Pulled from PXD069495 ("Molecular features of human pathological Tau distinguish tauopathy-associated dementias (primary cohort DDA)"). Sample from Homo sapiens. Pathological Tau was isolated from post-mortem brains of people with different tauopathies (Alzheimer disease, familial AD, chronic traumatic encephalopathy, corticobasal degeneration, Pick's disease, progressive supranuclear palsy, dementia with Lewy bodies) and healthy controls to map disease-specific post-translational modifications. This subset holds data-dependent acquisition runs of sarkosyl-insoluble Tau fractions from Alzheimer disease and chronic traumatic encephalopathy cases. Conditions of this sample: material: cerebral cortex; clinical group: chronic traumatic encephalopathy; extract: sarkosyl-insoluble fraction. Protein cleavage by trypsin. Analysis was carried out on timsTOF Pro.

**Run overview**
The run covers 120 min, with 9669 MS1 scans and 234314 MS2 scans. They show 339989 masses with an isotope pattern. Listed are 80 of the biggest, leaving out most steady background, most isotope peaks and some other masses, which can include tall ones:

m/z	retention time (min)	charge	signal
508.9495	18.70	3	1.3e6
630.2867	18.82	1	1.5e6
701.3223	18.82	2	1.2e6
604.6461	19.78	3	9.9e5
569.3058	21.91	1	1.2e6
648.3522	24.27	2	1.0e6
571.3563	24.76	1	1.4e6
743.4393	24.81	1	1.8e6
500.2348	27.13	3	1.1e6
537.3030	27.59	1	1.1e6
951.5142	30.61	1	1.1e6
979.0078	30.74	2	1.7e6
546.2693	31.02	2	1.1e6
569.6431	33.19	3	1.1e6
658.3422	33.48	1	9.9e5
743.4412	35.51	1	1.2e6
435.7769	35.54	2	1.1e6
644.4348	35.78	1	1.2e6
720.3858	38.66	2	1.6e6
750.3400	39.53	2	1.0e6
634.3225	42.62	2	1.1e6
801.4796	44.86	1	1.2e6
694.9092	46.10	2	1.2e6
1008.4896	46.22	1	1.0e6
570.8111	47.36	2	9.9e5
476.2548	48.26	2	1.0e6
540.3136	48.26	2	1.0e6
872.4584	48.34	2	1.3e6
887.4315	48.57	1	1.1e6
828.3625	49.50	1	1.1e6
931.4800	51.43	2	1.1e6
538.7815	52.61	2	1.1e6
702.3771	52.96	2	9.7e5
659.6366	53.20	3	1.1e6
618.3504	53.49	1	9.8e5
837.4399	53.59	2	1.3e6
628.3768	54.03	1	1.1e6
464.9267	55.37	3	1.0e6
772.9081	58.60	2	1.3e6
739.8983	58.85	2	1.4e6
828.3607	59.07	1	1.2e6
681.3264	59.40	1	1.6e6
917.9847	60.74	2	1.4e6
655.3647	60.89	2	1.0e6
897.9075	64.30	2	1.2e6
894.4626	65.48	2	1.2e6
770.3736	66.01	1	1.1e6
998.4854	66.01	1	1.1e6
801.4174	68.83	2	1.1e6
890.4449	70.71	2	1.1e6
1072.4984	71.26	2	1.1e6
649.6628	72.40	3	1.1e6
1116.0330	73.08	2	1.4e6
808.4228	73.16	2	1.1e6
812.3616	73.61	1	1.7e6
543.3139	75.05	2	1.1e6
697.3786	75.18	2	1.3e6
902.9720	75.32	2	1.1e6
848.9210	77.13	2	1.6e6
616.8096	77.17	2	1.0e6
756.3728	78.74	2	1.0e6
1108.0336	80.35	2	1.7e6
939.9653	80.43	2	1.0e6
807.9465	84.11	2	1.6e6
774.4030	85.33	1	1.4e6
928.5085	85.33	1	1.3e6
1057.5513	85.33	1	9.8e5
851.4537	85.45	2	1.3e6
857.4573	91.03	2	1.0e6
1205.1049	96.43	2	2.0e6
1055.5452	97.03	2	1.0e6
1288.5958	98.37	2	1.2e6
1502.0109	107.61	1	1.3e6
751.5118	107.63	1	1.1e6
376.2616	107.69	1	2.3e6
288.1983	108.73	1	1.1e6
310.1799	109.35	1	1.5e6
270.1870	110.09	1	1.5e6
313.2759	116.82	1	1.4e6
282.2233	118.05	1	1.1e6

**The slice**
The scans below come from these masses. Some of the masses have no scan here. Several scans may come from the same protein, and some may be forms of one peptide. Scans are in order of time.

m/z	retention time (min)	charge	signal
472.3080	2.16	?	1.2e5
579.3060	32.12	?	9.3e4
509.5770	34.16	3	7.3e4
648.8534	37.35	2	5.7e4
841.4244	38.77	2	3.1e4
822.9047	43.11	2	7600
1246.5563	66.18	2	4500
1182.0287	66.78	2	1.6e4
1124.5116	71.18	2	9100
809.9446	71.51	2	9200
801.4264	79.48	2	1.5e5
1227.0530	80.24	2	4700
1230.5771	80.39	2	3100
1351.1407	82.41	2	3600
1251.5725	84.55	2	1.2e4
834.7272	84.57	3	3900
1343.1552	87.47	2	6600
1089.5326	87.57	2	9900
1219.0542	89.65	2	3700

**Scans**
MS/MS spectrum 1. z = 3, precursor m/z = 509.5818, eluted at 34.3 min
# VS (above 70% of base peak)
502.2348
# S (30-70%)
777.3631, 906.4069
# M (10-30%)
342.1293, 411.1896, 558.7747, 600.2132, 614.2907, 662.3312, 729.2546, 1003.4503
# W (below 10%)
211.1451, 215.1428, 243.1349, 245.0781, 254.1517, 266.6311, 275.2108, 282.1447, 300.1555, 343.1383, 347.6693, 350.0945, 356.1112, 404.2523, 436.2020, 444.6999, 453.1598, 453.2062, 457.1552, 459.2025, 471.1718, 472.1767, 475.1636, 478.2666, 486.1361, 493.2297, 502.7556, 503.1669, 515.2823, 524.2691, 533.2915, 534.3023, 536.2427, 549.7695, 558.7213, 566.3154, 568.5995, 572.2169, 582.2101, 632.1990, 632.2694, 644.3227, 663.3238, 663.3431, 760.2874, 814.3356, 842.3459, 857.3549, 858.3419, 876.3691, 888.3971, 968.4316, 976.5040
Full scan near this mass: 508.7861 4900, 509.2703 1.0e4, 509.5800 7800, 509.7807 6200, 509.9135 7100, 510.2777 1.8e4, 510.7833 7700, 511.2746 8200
Annotated peaks: 275.2108 (y2 +KK), 404.2523 (y3 +E), 533.2915 (y4 +E), 662.3312 (y5 +E), 777.3631 (y6 +D), 906.4069 (y7 +E), 1003.4503 (y8 +P), 502.2348 (y8²⁺), 558.7747 (y9²⁺ +L), 614.2907 (y10²⁺ +E(-18.01)), 300.1555 (b3 +EGL), 411.1896 (b4 +E(-18.01)), 524.2691 (b5 +L), 515.2823 (y4-H2O), 644.3227 (y5-H2O), 888.3971 (y7-H2O), 444.6999 (y7-H2O²⁺), 493.2297 (y8-H2O²⁺), 549.7695 (y9-H2O²⁺), 282.1447 (b3-H2O), 211.1451 (internal LP), 245.0781 (internal ED), 342.1293 (internal PED), 471.1718 (internal PEDE), 600.2132 (internal PEDEE), 729.2546 (internal PEDEEE)
Likeliest peptide: EGLE(-18.01)LPEDEEEKK, 0.90

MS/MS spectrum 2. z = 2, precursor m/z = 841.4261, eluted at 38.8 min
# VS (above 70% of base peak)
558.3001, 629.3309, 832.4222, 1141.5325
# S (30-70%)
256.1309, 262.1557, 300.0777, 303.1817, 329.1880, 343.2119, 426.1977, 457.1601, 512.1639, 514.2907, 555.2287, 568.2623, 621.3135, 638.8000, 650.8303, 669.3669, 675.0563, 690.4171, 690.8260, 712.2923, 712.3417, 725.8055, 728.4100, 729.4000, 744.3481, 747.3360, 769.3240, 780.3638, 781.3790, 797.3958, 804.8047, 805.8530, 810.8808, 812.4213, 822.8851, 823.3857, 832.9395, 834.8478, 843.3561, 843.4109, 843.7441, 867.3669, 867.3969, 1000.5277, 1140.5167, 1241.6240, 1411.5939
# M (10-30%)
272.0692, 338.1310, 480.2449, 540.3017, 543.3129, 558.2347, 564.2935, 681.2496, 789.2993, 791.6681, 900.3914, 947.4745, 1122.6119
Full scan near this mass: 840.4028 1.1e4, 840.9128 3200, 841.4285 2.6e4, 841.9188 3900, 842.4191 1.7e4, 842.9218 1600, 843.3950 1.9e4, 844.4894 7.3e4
Annotated peaks: 780.3638 (y6), 867.3969 (y7 +S), 1140.5167 (y10 +SSV), 329.1880 (b3 +SQL), 629.3309 (b6 +NVS), 426.1977 (b4-NH3), 1141.5325 (b11-H2O)
Likeliest peptide: SQLNVSSVSEQNAYR, 0.50

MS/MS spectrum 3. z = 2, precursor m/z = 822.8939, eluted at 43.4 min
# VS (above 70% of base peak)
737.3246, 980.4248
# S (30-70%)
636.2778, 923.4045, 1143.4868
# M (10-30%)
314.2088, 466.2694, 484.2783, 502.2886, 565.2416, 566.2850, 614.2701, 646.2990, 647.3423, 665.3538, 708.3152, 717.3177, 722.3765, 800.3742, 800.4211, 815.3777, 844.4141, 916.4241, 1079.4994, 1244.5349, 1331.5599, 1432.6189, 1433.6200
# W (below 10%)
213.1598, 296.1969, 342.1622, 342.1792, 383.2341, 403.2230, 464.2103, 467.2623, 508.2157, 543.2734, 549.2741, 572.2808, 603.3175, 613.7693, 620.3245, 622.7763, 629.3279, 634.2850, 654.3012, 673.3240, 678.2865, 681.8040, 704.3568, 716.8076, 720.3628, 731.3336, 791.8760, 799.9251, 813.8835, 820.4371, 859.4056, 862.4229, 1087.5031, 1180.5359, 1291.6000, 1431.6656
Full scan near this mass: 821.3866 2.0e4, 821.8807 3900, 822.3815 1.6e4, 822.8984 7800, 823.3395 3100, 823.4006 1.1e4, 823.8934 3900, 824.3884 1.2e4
Annotated peaks: 565.2416 (y4), 636.2778 (y5 +A), 737.3246 (y6 +T), 923.4045 (y7 +W), 980.4248 (y8 +G), 1143.4868 (y9 +Y), 1244.5349 (y10 +T), 622.7763 (y10²⁺), 1331.5599 (y11 +S), 1432.6189 (y12 +T), 716.8076 (y12²⁺), 213.1598 (b2 +IV), 314.2088 (b3 +T), 502.2886 (b5 +ST), 665.3538 (b6 +Y), 722.3765 (b7 +G), 572.2808 (y5-CH4SO), 673.3240 (y6-CH4SO), 859.4056 (y7-CH4SO), 916.4241 (y8-CH4SO), 1180.5359 (y10-CH4SO), 613.7693 (y10-H2O²⁺), 296.1969 (b3-H2O), 383.2341 (b4-H2O), 484.2783 (b5-H2O), 647.3423 (b6-H2O), 704.3568 (b7-H2O), 813.8835 (prec-H2O²⁺), 508.2157 (internal TYGW), 614.2701 (y10-H2O²⁺+i), 1433.6200 (y12+i)
Likeliest peptide: IVTSTYGWTANM(+15.99)ER, 0.99

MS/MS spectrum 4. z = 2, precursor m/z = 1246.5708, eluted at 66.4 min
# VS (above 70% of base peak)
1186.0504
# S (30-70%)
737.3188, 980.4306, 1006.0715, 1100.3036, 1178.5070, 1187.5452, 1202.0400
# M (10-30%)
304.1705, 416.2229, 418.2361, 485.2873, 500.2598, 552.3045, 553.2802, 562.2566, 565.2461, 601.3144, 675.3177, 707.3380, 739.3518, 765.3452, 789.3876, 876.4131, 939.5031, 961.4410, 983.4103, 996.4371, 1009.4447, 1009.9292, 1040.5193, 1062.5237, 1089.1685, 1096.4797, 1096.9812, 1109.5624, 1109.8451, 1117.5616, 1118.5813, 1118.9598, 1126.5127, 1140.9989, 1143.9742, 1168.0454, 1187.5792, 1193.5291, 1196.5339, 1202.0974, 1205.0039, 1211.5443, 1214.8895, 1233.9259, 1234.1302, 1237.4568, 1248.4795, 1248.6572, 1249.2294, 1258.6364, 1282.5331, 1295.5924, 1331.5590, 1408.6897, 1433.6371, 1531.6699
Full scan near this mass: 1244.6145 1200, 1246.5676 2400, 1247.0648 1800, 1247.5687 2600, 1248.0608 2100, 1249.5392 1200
Annotated peaks: 737.3188 (y6), 980.4306 (y8 +GW), 1331.5590 (y11 +STY), 1531.6699 (y13 +VT), 1096.9812 (y18²⁺), 500.2598 (b5), 961.4410 (b8 +C(+71.04)C(+71.04)I)
Likeliest peptide: LVSSP(+15.99)C(+71.04)C(+71.04)IVTSTYGWTANM(+15.99)ER, 0.35

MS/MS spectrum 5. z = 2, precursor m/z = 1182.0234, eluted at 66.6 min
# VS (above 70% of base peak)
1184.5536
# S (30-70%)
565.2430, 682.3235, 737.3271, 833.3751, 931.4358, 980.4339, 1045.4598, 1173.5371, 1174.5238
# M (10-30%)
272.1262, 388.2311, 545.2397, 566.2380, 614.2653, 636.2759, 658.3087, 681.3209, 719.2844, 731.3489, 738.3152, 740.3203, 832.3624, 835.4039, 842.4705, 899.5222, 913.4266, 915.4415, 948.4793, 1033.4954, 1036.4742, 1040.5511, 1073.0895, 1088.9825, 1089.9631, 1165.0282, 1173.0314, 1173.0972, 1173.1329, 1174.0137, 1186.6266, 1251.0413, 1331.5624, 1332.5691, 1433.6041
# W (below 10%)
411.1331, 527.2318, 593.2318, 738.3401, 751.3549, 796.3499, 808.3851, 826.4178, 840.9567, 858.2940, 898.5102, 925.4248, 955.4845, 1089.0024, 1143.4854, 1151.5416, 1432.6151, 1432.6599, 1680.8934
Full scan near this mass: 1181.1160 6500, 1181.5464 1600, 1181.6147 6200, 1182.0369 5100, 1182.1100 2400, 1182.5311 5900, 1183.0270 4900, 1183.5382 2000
Compared with scan 3, the neutral mass is about 718.26 Da heavier. Recurring here: that scan's y4, y5, y6, y8, y9, y11 and y12. Shifted by that mass: scan 3's b2 to 931.4358 (b8 here).
Annotated peaks: 565.2430 (y4), 636.2759 (y5 +A), 737.3271 (y6 +T), 980.4339 (y8 +GW), 1143.4854 (y9 +Y), 1331.5624 (y11 +ST), 1432.6151 (y12 +T), 1045.4598 (y17²⁺), 1088.9825 (y18²⁺ +S), 545.2397 (b5), 719.2844 (b6 +C(+71.04)), 832.3624 (b7 +I), 931.4358 (b8 +V), 614.2653 (y10-NH3²⁺), 527.2318 (b5-H2O), 913.4266 (b8-H2O), 1173.0314 (prec-H2O²⁺), 272.1262 (internal SSP), 658.3087 (internal PC(+71.04)C(+71.04)IV), 1332.5691 (y11+i)
Likeliest peptide: VSSPC(+71.04)C(+71.04)IVTSTYGWTANM(+15.99)ER, 0.99

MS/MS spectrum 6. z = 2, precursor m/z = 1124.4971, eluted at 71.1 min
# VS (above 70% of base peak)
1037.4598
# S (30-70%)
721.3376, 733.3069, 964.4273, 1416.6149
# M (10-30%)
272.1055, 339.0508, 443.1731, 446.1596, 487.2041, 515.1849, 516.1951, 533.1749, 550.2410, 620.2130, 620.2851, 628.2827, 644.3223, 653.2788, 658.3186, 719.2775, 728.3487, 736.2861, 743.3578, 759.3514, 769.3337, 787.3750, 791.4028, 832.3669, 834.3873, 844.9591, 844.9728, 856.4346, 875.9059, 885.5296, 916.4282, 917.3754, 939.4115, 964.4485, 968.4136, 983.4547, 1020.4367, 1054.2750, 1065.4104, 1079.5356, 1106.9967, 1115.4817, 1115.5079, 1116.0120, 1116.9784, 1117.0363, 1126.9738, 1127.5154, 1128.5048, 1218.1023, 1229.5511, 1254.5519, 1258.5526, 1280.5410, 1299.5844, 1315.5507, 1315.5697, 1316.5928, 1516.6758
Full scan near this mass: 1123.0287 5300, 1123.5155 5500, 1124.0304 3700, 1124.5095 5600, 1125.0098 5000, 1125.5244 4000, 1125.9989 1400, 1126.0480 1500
Annotated peaks: 620.2851 (y5), 721.3376 (y6 +T), 964.4273 (y8 +GW), 1315.5697 (y11 +STY), 1416.6149 (y12 +T), 1037.4598 (y17²⁺), 620.2130 (b5), 733.3069 (b6 +I), 832.3669 (b7 +V), 1020.4367 (b9 +TS), 1115.4817 (prec-H2O²⁺), 759.3514 (internal PC(+71.04)C(+71.04)IVT)
Likeliest peptide: SSPC(+71.04)C(+71.04)IVTSTYGWTANMER, 0.99

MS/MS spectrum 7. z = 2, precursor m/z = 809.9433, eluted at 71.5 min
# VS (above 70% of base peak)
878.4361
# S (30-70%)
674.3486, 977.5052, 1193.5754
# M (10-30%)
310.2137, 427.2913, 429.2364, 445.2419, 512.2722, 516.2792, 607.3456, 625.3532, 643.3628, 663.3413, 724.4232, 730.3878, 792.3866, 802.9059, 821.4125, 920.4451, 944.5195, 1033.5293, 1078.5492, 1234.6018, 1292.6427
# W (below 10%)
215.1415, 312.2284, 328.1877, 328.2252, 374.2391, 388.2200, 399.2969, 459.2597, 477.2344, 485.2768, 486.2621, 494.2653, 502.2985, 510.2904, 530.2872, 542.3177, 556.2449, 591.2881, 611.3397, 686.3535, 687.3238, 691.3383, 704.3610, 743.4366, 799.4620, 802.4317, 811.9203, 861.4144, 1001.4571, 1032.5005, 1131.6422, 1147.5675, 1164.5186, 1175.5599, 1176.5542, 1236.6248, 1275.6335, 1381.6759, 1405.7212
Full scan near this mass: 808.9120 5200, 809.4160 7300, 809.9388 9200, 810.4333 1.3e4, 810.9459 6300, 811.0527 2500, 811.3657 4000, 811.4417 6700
Annotated peaks: 374.2391 (y3 +INK), 502.2985 (y4 +Q), 674.3486 (y6 +GD), 821.4125 (y7 +F), 878.4361 (y8 +G), 977.5052 (y9 +V), 1078.5492 (y10 +T), 215.1415 (b2 +LT), 328.2252 (b3 +I), 427.2913 (b4 +V), 485.2768 (y4-NH3), 861.4144 (y8-NH3), 1175.5599 (y11-NH3), 310.2137 (b3-H2O), 625.3532 (b6-NH3), 724.4232 (b7-NH3), 399.2969 (a4), 1176.5542 (y11-NH3+i)
Likeliest peptide: LTIVNTVGFGDQINK, 0.99

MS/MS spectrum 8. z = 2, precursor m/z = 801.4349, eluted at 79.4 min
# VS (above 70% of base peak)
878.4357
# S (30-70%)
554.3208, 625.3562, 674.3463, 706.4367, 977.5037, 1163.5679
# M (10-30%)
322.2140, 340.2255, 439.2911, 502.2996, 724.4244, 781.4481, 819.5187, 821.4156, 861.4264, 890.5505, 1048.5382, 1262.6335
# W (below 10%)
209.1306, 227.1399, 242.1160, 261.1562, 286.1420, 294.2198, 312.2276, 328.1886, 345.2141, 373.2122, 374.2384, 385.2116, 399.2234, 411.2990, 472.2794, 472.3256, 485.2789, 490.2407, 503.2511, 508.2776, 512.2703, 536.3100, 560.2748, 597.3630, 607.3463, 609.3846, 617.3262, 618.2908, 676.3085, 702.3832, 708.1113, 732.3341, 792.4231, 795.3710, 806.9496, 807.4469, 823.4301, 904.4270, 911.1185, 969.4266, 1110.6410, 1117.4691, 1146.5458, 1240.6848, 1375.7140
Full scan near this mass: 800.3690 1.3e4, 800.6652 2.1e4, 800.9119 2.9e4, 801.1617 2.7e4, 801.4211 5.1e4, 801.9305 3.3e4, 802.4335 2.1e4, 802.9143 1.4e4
Compared with scan 7, the neutral mass is about 17.02 Da lighter. The peaks in common include that scan's y3, y4, y6, y7, y8 and y9.
Annotated peaks: 261.1562 (y2 +NK), 374.2384 (y3 +I), 502.2996 (y4 +Q), 617.3262 (y5 +D), 674.3463 (y6 +G), 821.4156 (y7 +F), 878.4357 (y8 +G), 977.5037 (y9 +V), 625.3562 (b6), 724.4244 (b7 +V), 781.4481 (b8 +G), 607.3463 (b6-H2O), 597.3630 (a6), 792.4231 (prec-H2O²⁺)
Likeliest peptide: LTIVN(-17.03)TVGFGDQINK, 0.70

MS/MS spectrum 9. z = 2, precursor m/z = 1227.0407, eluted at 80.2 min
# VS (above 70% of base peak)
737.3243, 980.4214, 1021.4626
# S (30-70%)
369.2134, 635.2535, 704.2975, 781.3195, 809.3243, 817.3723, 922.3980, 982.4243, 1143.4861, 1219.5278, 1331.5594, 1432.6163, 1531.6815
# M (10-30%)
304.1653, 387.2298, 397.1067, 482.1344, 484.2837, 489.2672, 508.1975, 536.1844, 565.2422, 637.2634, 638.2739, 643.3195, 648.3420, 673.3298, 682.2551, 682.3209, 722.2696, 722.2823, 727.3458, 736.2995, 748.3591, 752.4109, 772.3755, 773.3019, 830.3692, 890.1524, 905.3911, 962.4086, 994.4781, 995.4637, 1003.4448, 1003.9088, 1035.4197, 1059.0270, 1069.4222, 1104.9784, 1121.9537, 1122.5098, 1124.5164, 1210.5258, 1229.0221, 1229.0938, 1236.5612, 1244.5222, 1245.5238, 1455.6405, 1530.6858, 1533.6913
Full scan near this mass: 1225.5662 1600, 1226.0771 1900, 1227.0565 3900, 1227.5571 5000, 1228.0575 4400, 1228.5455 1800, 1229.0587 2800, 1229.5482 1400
Relative to scan 5, this peptide measures about 90.03 Da heavier. The peaks in common include that scan's y4, y6, y8, y9, y11 and y12. Moved by the same mass: that scan's b6 to 809.3243 (b7 here), b7 to 922.3980 (b8 here), b8 to 1021.4626 (b9 here).
Annotated peaks: 304.1653 (y2 +ER), 565.2422 (y4 +NM(+15.99)), 737.3243 (y6 +TA), 980.4214 (y8 +GW), 1143.4861 (y9 +Y), 1244.5222 (y10 +T), 1331.5594 (y11 +S), 1432.6163 (y12 +T), 1531.6815 (y13 +V), 387.2298 (b4), 484.2837 (b5 +P), 809.3243 (b7 +C(+47.98)C(+71.04)), 922.3980 (b8 +I), 1021.4626 (b9 +V), 1122.5098 (b10 +T), 1530.6858 (b14), 673.3298 (y6-CH4SO), 905.3911 (y7-H2O), 962.4086 (y8-H2O), 369.2134 (b4-H2O), 1003.4448 (b9-H2O), 1455.6405 (b13-H2O), 781.3195 (a7), 536.1844 (internal PC(+47.98)C(+71.04)I), 635.2535 (internal PC(+47.98)C(+71.04)IV), 736.2995 (internal PC(+47.98)C(+71.04)IVT)
Likeliest peptide: LVSSPC(+47.98)C(+71.04)IVTSTYGWTANM(+15.99)ER, 0.85

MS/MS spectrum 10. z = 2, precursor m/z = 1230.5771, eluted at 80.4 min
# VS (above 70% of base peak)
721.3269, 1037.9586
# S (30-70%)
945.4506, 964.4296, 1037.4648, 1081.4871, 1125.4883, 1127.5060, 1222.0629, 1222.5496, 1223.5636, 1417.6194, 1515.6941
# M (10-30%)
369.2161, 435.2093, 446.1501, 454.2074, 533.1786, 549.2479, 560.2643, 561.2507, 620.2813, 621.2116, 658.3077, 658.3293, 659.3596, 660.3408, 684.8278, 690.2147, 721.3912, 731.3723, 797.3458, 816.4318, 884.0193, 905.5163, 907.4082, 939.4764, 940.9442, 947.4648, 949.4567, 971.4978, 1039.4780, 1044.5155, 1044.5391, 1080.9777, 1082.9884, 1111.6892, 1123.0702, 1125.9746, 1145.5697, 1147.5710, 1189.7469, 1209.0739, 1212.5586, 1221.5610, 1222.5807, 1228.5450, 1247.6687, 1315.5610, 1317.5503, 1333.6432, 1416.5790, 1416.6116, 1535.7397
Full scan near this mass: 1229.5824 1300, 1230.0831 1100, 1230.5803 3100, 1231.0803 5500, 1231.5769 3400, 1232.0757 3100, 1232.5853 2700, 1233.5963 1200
Against scan 6, this peptide measures about 212.16 Da heavier. Recurring here: scan 6's y5, y6, y8, y11, y12 and y17²⁺. Moved by the same mass: scan 6's b6 to 945.4506 (b8 here), b7 to 1044.5155 (b9 here).
Annotated peaks: 435.2093 (y3 +MER), 549.2479 (y4 +N), 620.2813 (y5 +A), 721.3269 (y6 +T), 907.4082 (y7 +W), 964.4296 (y8 +G), 1127.5060 (y9 +Y), 1228.5450 (y10 +T), 1315.5610 (y11 +S), 1416.6116 (y12 +T), 1515.6941 (y13 +V), 1037.4648 (y17²⁺), 1080.9777 (y18²⁺ +S), 658.3293 (b6), 945.4506 (b8 +C(+71.04)I), 1044.5155 (b9 +V), 1145.5697 (b10 +T), 1333.6432 (b12 +ST), 369.2161 (b4-H2O), 1535.7397 (b14-H2O), 1221.5610 (prec-H2O²⁺), 1222.0629 (prec-NH3²⁺), 446.1501 (internal PC(+71.04)C(+71.04)), 561.2507 (internal C(+71.04)C(+71.04)IV), 658.3077 (internal PC(+71.04)C(+71.04)IV), 1037.9586 (y17²⁺+i), 1081.4871 (y18²⁺+i), 1417.6194 (y12+i)
Likeliest peptide: LVSSPC(+71.04)C(+71.04)IVTSTYGWTANMER, 0.99

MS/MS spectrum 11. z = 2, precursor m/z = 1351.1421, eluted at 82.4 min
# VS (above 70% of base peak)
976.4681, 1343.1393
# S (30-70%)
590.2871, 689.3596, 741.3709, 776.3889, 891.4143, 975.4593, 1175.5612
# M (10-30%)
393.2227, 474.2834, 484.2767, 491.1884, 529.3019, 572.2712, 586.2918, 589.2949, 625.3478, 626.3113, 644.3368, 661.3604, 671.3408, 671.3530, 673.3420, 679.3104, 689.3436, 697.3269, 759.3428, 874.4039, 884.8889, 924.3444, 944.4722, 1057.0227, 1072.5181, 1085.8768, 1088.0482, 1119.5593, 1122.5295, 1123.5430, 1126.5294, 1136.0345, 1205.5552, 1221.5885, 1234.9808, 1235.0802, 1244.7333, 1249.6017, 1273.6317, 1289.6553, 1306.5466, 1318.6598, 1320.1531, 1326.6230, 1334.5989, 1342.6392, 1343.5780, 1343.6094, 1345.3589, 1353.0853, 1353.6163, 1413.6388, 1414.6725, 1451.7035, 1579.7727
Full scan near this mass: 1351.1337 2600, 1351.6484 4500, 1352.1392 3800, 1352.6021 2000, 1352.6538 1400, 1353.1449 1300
Annotated peaks: 975.4593 (y9), 1122.5295 (y10 +F), 1413.6388 (y12 +YQ), 590.2871 (b5), 689.3596 (b6 +V), 776.3889 (b7 +S), 891.4143 (b8 +N(+0.98)), 1175.5612 (b11 +GVQ), 1451.7035 (b13 +IY), 1579.7727 (b14 +Q), 529.3019 (y5-H2O), 644.3368 (y6-H2O), 759.3428 (y7-H2O), 572.2712 (b5-H2O), 671.3408 (b6-H2O), 661.3604 (a6), 1342.6392 (prec-NH3²⁺)
Likeliest peptide: LM(+15.99)SELVSN(+0.98)GVQIYQFPTDDDTIAK, 0.70

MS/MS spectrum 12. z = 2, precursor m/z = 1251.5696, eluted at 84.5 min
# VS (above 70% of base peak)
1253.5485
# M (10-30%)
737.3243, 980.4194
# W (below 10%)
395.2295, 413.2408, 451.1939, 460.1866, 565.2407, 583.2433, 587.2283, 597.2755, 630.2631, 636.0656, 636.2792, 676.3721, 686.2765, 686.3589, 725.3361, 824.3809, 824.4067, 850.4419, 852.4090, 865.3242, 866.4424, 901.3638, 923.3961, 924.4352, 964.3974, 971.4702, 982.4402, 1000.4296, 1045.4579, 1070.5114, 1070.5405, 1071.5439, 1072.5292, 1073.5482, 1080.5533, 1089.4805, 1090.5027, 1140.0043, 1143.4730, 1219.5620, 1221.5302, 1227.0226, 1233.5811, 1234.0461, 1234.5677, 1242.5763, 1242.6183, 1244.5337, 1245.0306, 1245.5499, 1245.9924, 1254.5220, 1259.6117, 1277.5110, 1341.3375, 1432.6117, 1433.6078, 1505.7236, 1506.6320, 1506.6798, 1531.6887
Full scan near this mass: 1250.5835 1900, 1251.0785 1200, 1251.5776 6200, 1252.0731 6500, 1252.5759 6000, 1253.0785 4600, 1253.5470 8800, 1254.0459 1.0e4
Compared with scan 9, this peptide measures about 49.06 Da heavier. Shared peaks include that scan's y4, y6, y8, y9, y10, y12 and y13. Moved by the same mass: that scan's b8 to 971.4702, b9 to 1070.5405.
Annotated peaks: 451.1939 (y3 +M(+15.99)ER), 565.2407 (y4 +N), 636.2792 (y5 +A), 737.3243 (y6 +T), 923.3961 (y7 +W), 980.4194 (y8 +G), 1143.4730 (y9 +Y), 1244.5337 (y10 +T), 1432.6117 (y12 +TS), 1531.6887 (y13 +V), 1045.4579 (y17²⁺), 413.2408 (b4), 971.4702 (b8), 1070.5405 (b9 +V), 395.2295 (b4-H2O), 1242.5763 (prec-H2O²⁺)
Likeliest peptide: (+26.02)-LVSSPC(+71.04)C(+71.04)IVTSTYGWTANM(+15.99)ER, 0.85

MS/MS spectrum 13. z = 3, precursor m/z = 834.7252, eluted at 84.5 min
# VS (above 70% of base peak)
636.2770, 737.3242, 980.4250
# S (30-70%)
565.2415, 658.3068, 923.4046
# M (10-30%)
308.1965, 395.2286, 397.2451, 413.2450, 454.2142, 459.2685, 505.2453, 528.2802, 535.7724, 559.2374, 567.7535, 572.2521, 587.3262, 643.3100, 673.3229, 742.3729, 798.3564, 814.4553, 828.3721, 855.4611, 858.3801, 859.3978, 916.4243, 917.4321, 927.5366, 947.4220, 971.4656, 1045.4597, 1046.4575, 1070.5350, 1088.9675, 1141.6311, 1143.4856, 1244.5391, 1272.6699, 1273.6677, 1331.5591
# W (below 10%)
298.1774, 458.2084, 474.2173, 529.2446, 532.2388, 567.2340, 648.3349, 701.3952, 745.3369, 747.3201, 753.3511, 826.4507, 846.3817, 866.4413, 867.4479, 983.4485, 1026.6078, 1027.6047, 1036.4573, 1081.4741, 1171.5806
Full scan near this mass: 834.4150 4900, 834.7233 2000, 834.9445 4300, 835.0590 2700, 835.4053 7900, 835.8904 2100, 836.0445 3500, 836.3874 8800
The same neutral mass as scan 12, at another charge and at about the same time. Recurring here: that scan's y4, y5, y6, y7, y8, y9, y10 and y17²⁺.
Annotated peaks: 565.2415 (y4), 636.2770 (y5 +A), 737.3242 (y6 +T), 923.4046 (y7 +W), 980.4250 (y8 +G), 1143.4856 (y9 +Y), 572.2521 (y9²⁺), 1244.5391 (y10 +T), 1331.5591 (y11 +S), 1045.4597 (y17²⁺), 1088.9675 (y18²⁺ +S), 413.2450 (b4), 858.3801 (b7 +PC(+71.04)C(+71.04)), 971.4656 (b8 +I), 1070.5350 (b9 +V), 1171.5806 (b10 +T), 673.3229 (y6-CH4SO), 916.4243 (y8-CH4SO), 1036.4573 (y17-H2O²⁺), 308.1965 (b3-H2O), 395.2286 (b4-H2O), 559.2374 (internal PC(+71.04)C(+71.04)I), 658.3068 (internal PC(+71.04)C(+71.04)IV), 917.4321 (y8-CH4SO+i)
Likeliest peptide: (+26.02)-LVSSPC(+71.04)C(+71.04)IVTSTYGWTANM(+15.99)ER, 0.75

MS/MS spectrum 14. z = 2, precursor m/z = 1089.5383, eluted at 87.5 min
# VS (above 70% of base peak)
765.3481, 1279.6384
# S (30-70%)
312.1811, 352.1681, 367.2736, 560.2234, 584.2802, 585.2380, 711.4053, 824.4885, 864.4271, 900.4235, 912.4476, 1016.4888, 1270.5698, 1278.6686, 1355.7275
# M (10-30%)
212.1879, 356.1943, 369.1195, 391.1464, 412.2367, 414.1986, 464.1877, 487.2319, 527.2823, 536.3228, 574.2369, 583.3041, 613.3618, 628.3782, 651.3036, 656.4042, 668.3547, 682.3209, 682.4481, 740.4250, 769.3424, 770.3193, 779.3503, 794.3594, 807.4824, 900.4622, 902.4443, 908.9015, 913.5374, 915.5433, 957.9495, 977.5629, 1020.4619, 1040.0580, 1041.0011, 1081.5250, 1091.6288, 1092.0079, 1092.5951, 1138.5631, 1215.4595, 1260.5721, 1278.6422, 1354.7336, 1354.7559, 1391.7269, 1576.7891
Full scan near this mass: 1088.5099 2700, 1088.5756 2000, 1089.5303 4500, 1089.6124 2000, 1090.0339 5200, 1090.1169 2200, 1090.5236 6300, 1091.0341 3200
Annotated peaks: 765.3481 (y7), 864.4271 (y8 +V), 1278.6422 (y12), 1391.7269 (y13 +L), 1576.7891 (y15 +GQ), 356.1943 (b4), 487.2319 (b5 +M), 900.4235 (b9), 585.2380 (b6-NH3), 769.3424 (b8-H2O), 770.3193 (b8-NH3), 414.1986 (internal N(+0.98)GQL)
Likeliest peptide: VNAAMN(+0.98)GQLPFAVVGSMDEVK, 0.75

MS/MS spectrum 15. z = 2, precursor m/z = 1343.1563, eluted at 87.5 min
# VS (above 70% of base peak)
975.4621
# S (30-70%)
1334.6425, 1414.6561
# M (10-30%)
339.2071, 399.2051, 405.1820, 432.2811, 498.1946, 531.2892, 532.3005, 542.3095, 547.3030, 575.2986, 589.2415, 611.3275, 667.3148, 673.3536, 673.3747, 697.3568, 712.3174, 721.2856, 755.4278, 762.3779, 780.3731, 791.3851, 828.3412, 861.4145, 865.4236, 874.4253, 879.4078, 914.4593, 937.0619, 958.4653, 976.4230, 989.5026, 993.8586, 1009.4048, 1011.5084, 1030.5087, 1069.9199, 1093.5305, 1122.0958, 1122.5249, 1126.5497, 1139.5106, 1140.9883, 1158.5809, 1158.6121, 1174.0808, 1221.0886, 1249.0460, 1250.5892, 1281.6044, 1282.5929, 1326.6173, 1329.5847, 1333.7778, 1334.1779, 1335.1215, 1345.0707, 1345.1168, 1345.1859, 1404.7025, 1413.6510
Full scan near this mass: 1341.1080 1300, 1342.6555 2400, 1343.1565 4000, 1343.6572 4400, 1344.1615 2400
Annotated peaks: 432.2811 (y4), 547.3030 (y5 +D), 975.4621 (y9), 1122.5249 (y10 +F), 1250.5892 (y11 +Q), 1413.6510 (y12 +Y), 1221.0886 (y22²⁺), 673.3536 (b6), 1334.6425 (prec-NH3²⁺), 1414.6561 (y12+i)
Likeliest peptide: LMSELVSN(+0.98)GVQIYQFPTDDDTIAK, 0.50; LMSELVSNGVQIYQFPTDDDTIAK with an M+1 precursor, 0.25; LMSELVSNGVQ(+0.98)IYQFPTDDDTIAK, 0.05

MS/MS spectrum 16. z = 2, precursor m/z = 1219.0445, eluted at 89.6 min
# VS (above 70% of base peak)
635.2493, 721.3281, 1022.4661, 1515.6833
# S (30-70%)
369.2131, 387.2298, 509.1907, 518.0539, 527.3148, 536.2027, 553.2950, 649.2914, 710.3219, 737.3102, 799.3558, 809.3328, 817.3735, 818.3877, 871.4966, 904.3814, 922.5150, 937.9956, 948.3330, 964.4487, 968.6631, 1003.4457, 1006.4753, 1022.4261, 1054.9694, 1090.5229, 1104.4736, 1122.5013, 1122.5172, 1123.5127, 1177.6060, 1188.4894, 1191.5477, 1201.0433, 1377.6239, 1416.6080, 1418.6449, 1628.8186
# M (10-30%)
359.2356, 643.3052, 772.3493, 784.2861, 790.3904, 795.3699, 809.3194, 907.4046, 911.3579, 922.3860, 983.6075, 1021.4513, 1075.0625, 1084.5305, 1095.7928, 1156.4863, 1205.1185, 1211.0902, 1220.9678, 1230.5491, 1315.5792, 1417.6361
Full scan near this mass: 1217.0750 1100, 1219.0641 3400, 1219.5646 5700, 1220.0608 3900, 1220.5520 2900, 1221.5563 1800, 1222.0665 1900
Annotated peaks: 721.3281 (y6), 907.4046 (y7 +W), 964.4487 (y8 +G), 1315.5792 (y11 +STY), 1416.6080 (y12 +T), 1515.6833 (y13 +V), 387.2298 (b4), 809.3194 (b7 +PC(+47.98)C(+71.04)), 922.3860 (b8 +I), 1021.4513 (b9 +V), 1122.5172 (b10 +T), 649.2914 (y11-H2O²⁺), 1104.4736 (y19-NH3²⁺), 369.2131 (b4-H2O), 904.3814 (b8-H2O), 1003.4457 (b9-H2O), 1191.5477 (b11-H2O), 635.2493 (internal PC(+47.98)C(+71.04)IV), 1123.5127 (b10+i)
Likeliest peptide: LVSSPC(+47.98)C(+71.04)IVTSTYGWTANMER, 0.40

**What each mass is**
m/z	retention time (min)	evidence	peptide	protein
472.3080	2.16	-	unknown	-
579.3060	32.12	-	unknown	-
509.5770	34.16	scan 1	EGLE(-18.01)LPEDEEEKK	HSP90AB1 (or a close relative)
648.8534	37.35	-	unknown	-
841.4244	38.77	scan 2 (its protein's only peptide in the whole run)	SQLNVSSVSEQNAYR (uncertain)	ALKBH1, if the peptide is right (rests on one peptide)
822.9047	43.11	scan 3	IVTSTYGWTANM(+15.99)ER	HSP90AB1 (or a close relative)
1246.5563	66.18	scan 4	LVSSP(+15.99)C(+71.04)C(+71.04)IVTSTYGWTANM(+15.99)ER (only a guess)	HSP90AB1, if the peptide is right
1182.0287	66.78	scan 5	VSSPC(+71.04)C(+71.04)IVTSTYGWTANM(+15.99)ER	HSP90AB1
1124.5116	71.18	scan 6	SSPC(+71.04)C(+71.04)IVTSTYGWTANMER	HSP90AB1
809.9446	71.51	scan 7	LTIVNTVGFGDQINK	SEPTIN10
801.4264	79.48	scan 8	LTIVN(-17.03)TVGFGDQINK (uncertain)	SEPTIN10, if the peptide is right
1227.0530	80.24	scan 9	LVSSPC(+47.98)C(+71.04)IVTSTYGWTANM(+15.99)ER	HSP90AB1
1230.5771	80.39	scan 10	LVSSPC(+71.04)C(+71.04)IVTSTYGWTANMER	HSP90AB1
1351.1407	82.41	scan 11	LM(+15.99)SELVSN(+0.98)GVQIYQFPTDDDTIAK (uncertain)	SEPTIN10, if the peptide is right
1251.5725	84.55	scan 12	(+26.02)-LVSSPC(+71.04)C(+71.04)IVTSTYGWTANM(+15.99)ER	HSP90AB1
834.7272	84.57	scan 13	(+26.02)-LVSSPC(+71.04)C(+71.04)IVTSTYGWTANM(+15.99)ER (uncertain)	HSP90AB1, if the peptide is right
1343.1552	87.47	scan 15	LMSELVSN(+0.98)GVQIYQFPTDDDTIAK (modification uncertain)	SEPTIN10
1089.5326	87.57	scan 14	VNAAMN(+0.98)GQLPFAVVGSMDEVK (uncertain)	SEPTIN10, if the peptide is right
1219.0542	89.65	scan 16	LVSSPC(+47.98)C(+71.04)IVTSTYGWTANMER (only a guess)	HSP90AB1, if the peptide is right

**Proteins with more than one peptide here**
- Scans 1, 3, 5, 6, 9, 10 and 12: 5 peptides of Heat shock protein HSP 90-beta (HSP90AB1, P08238). These scans cover residues 539-551 and 584-604 of its 724 residues. 2 of the peptides could also come from a close relative. Scans 4, 13 and 16 may belong here too.
- Scans 7 and 15: 2 peptides of Septin-10 (SEPTIN10, Q9P0V9). These scans cover residues 121-135 and 225-248 of its 454 residues. Scans 8, 11 and 14 may belong here too.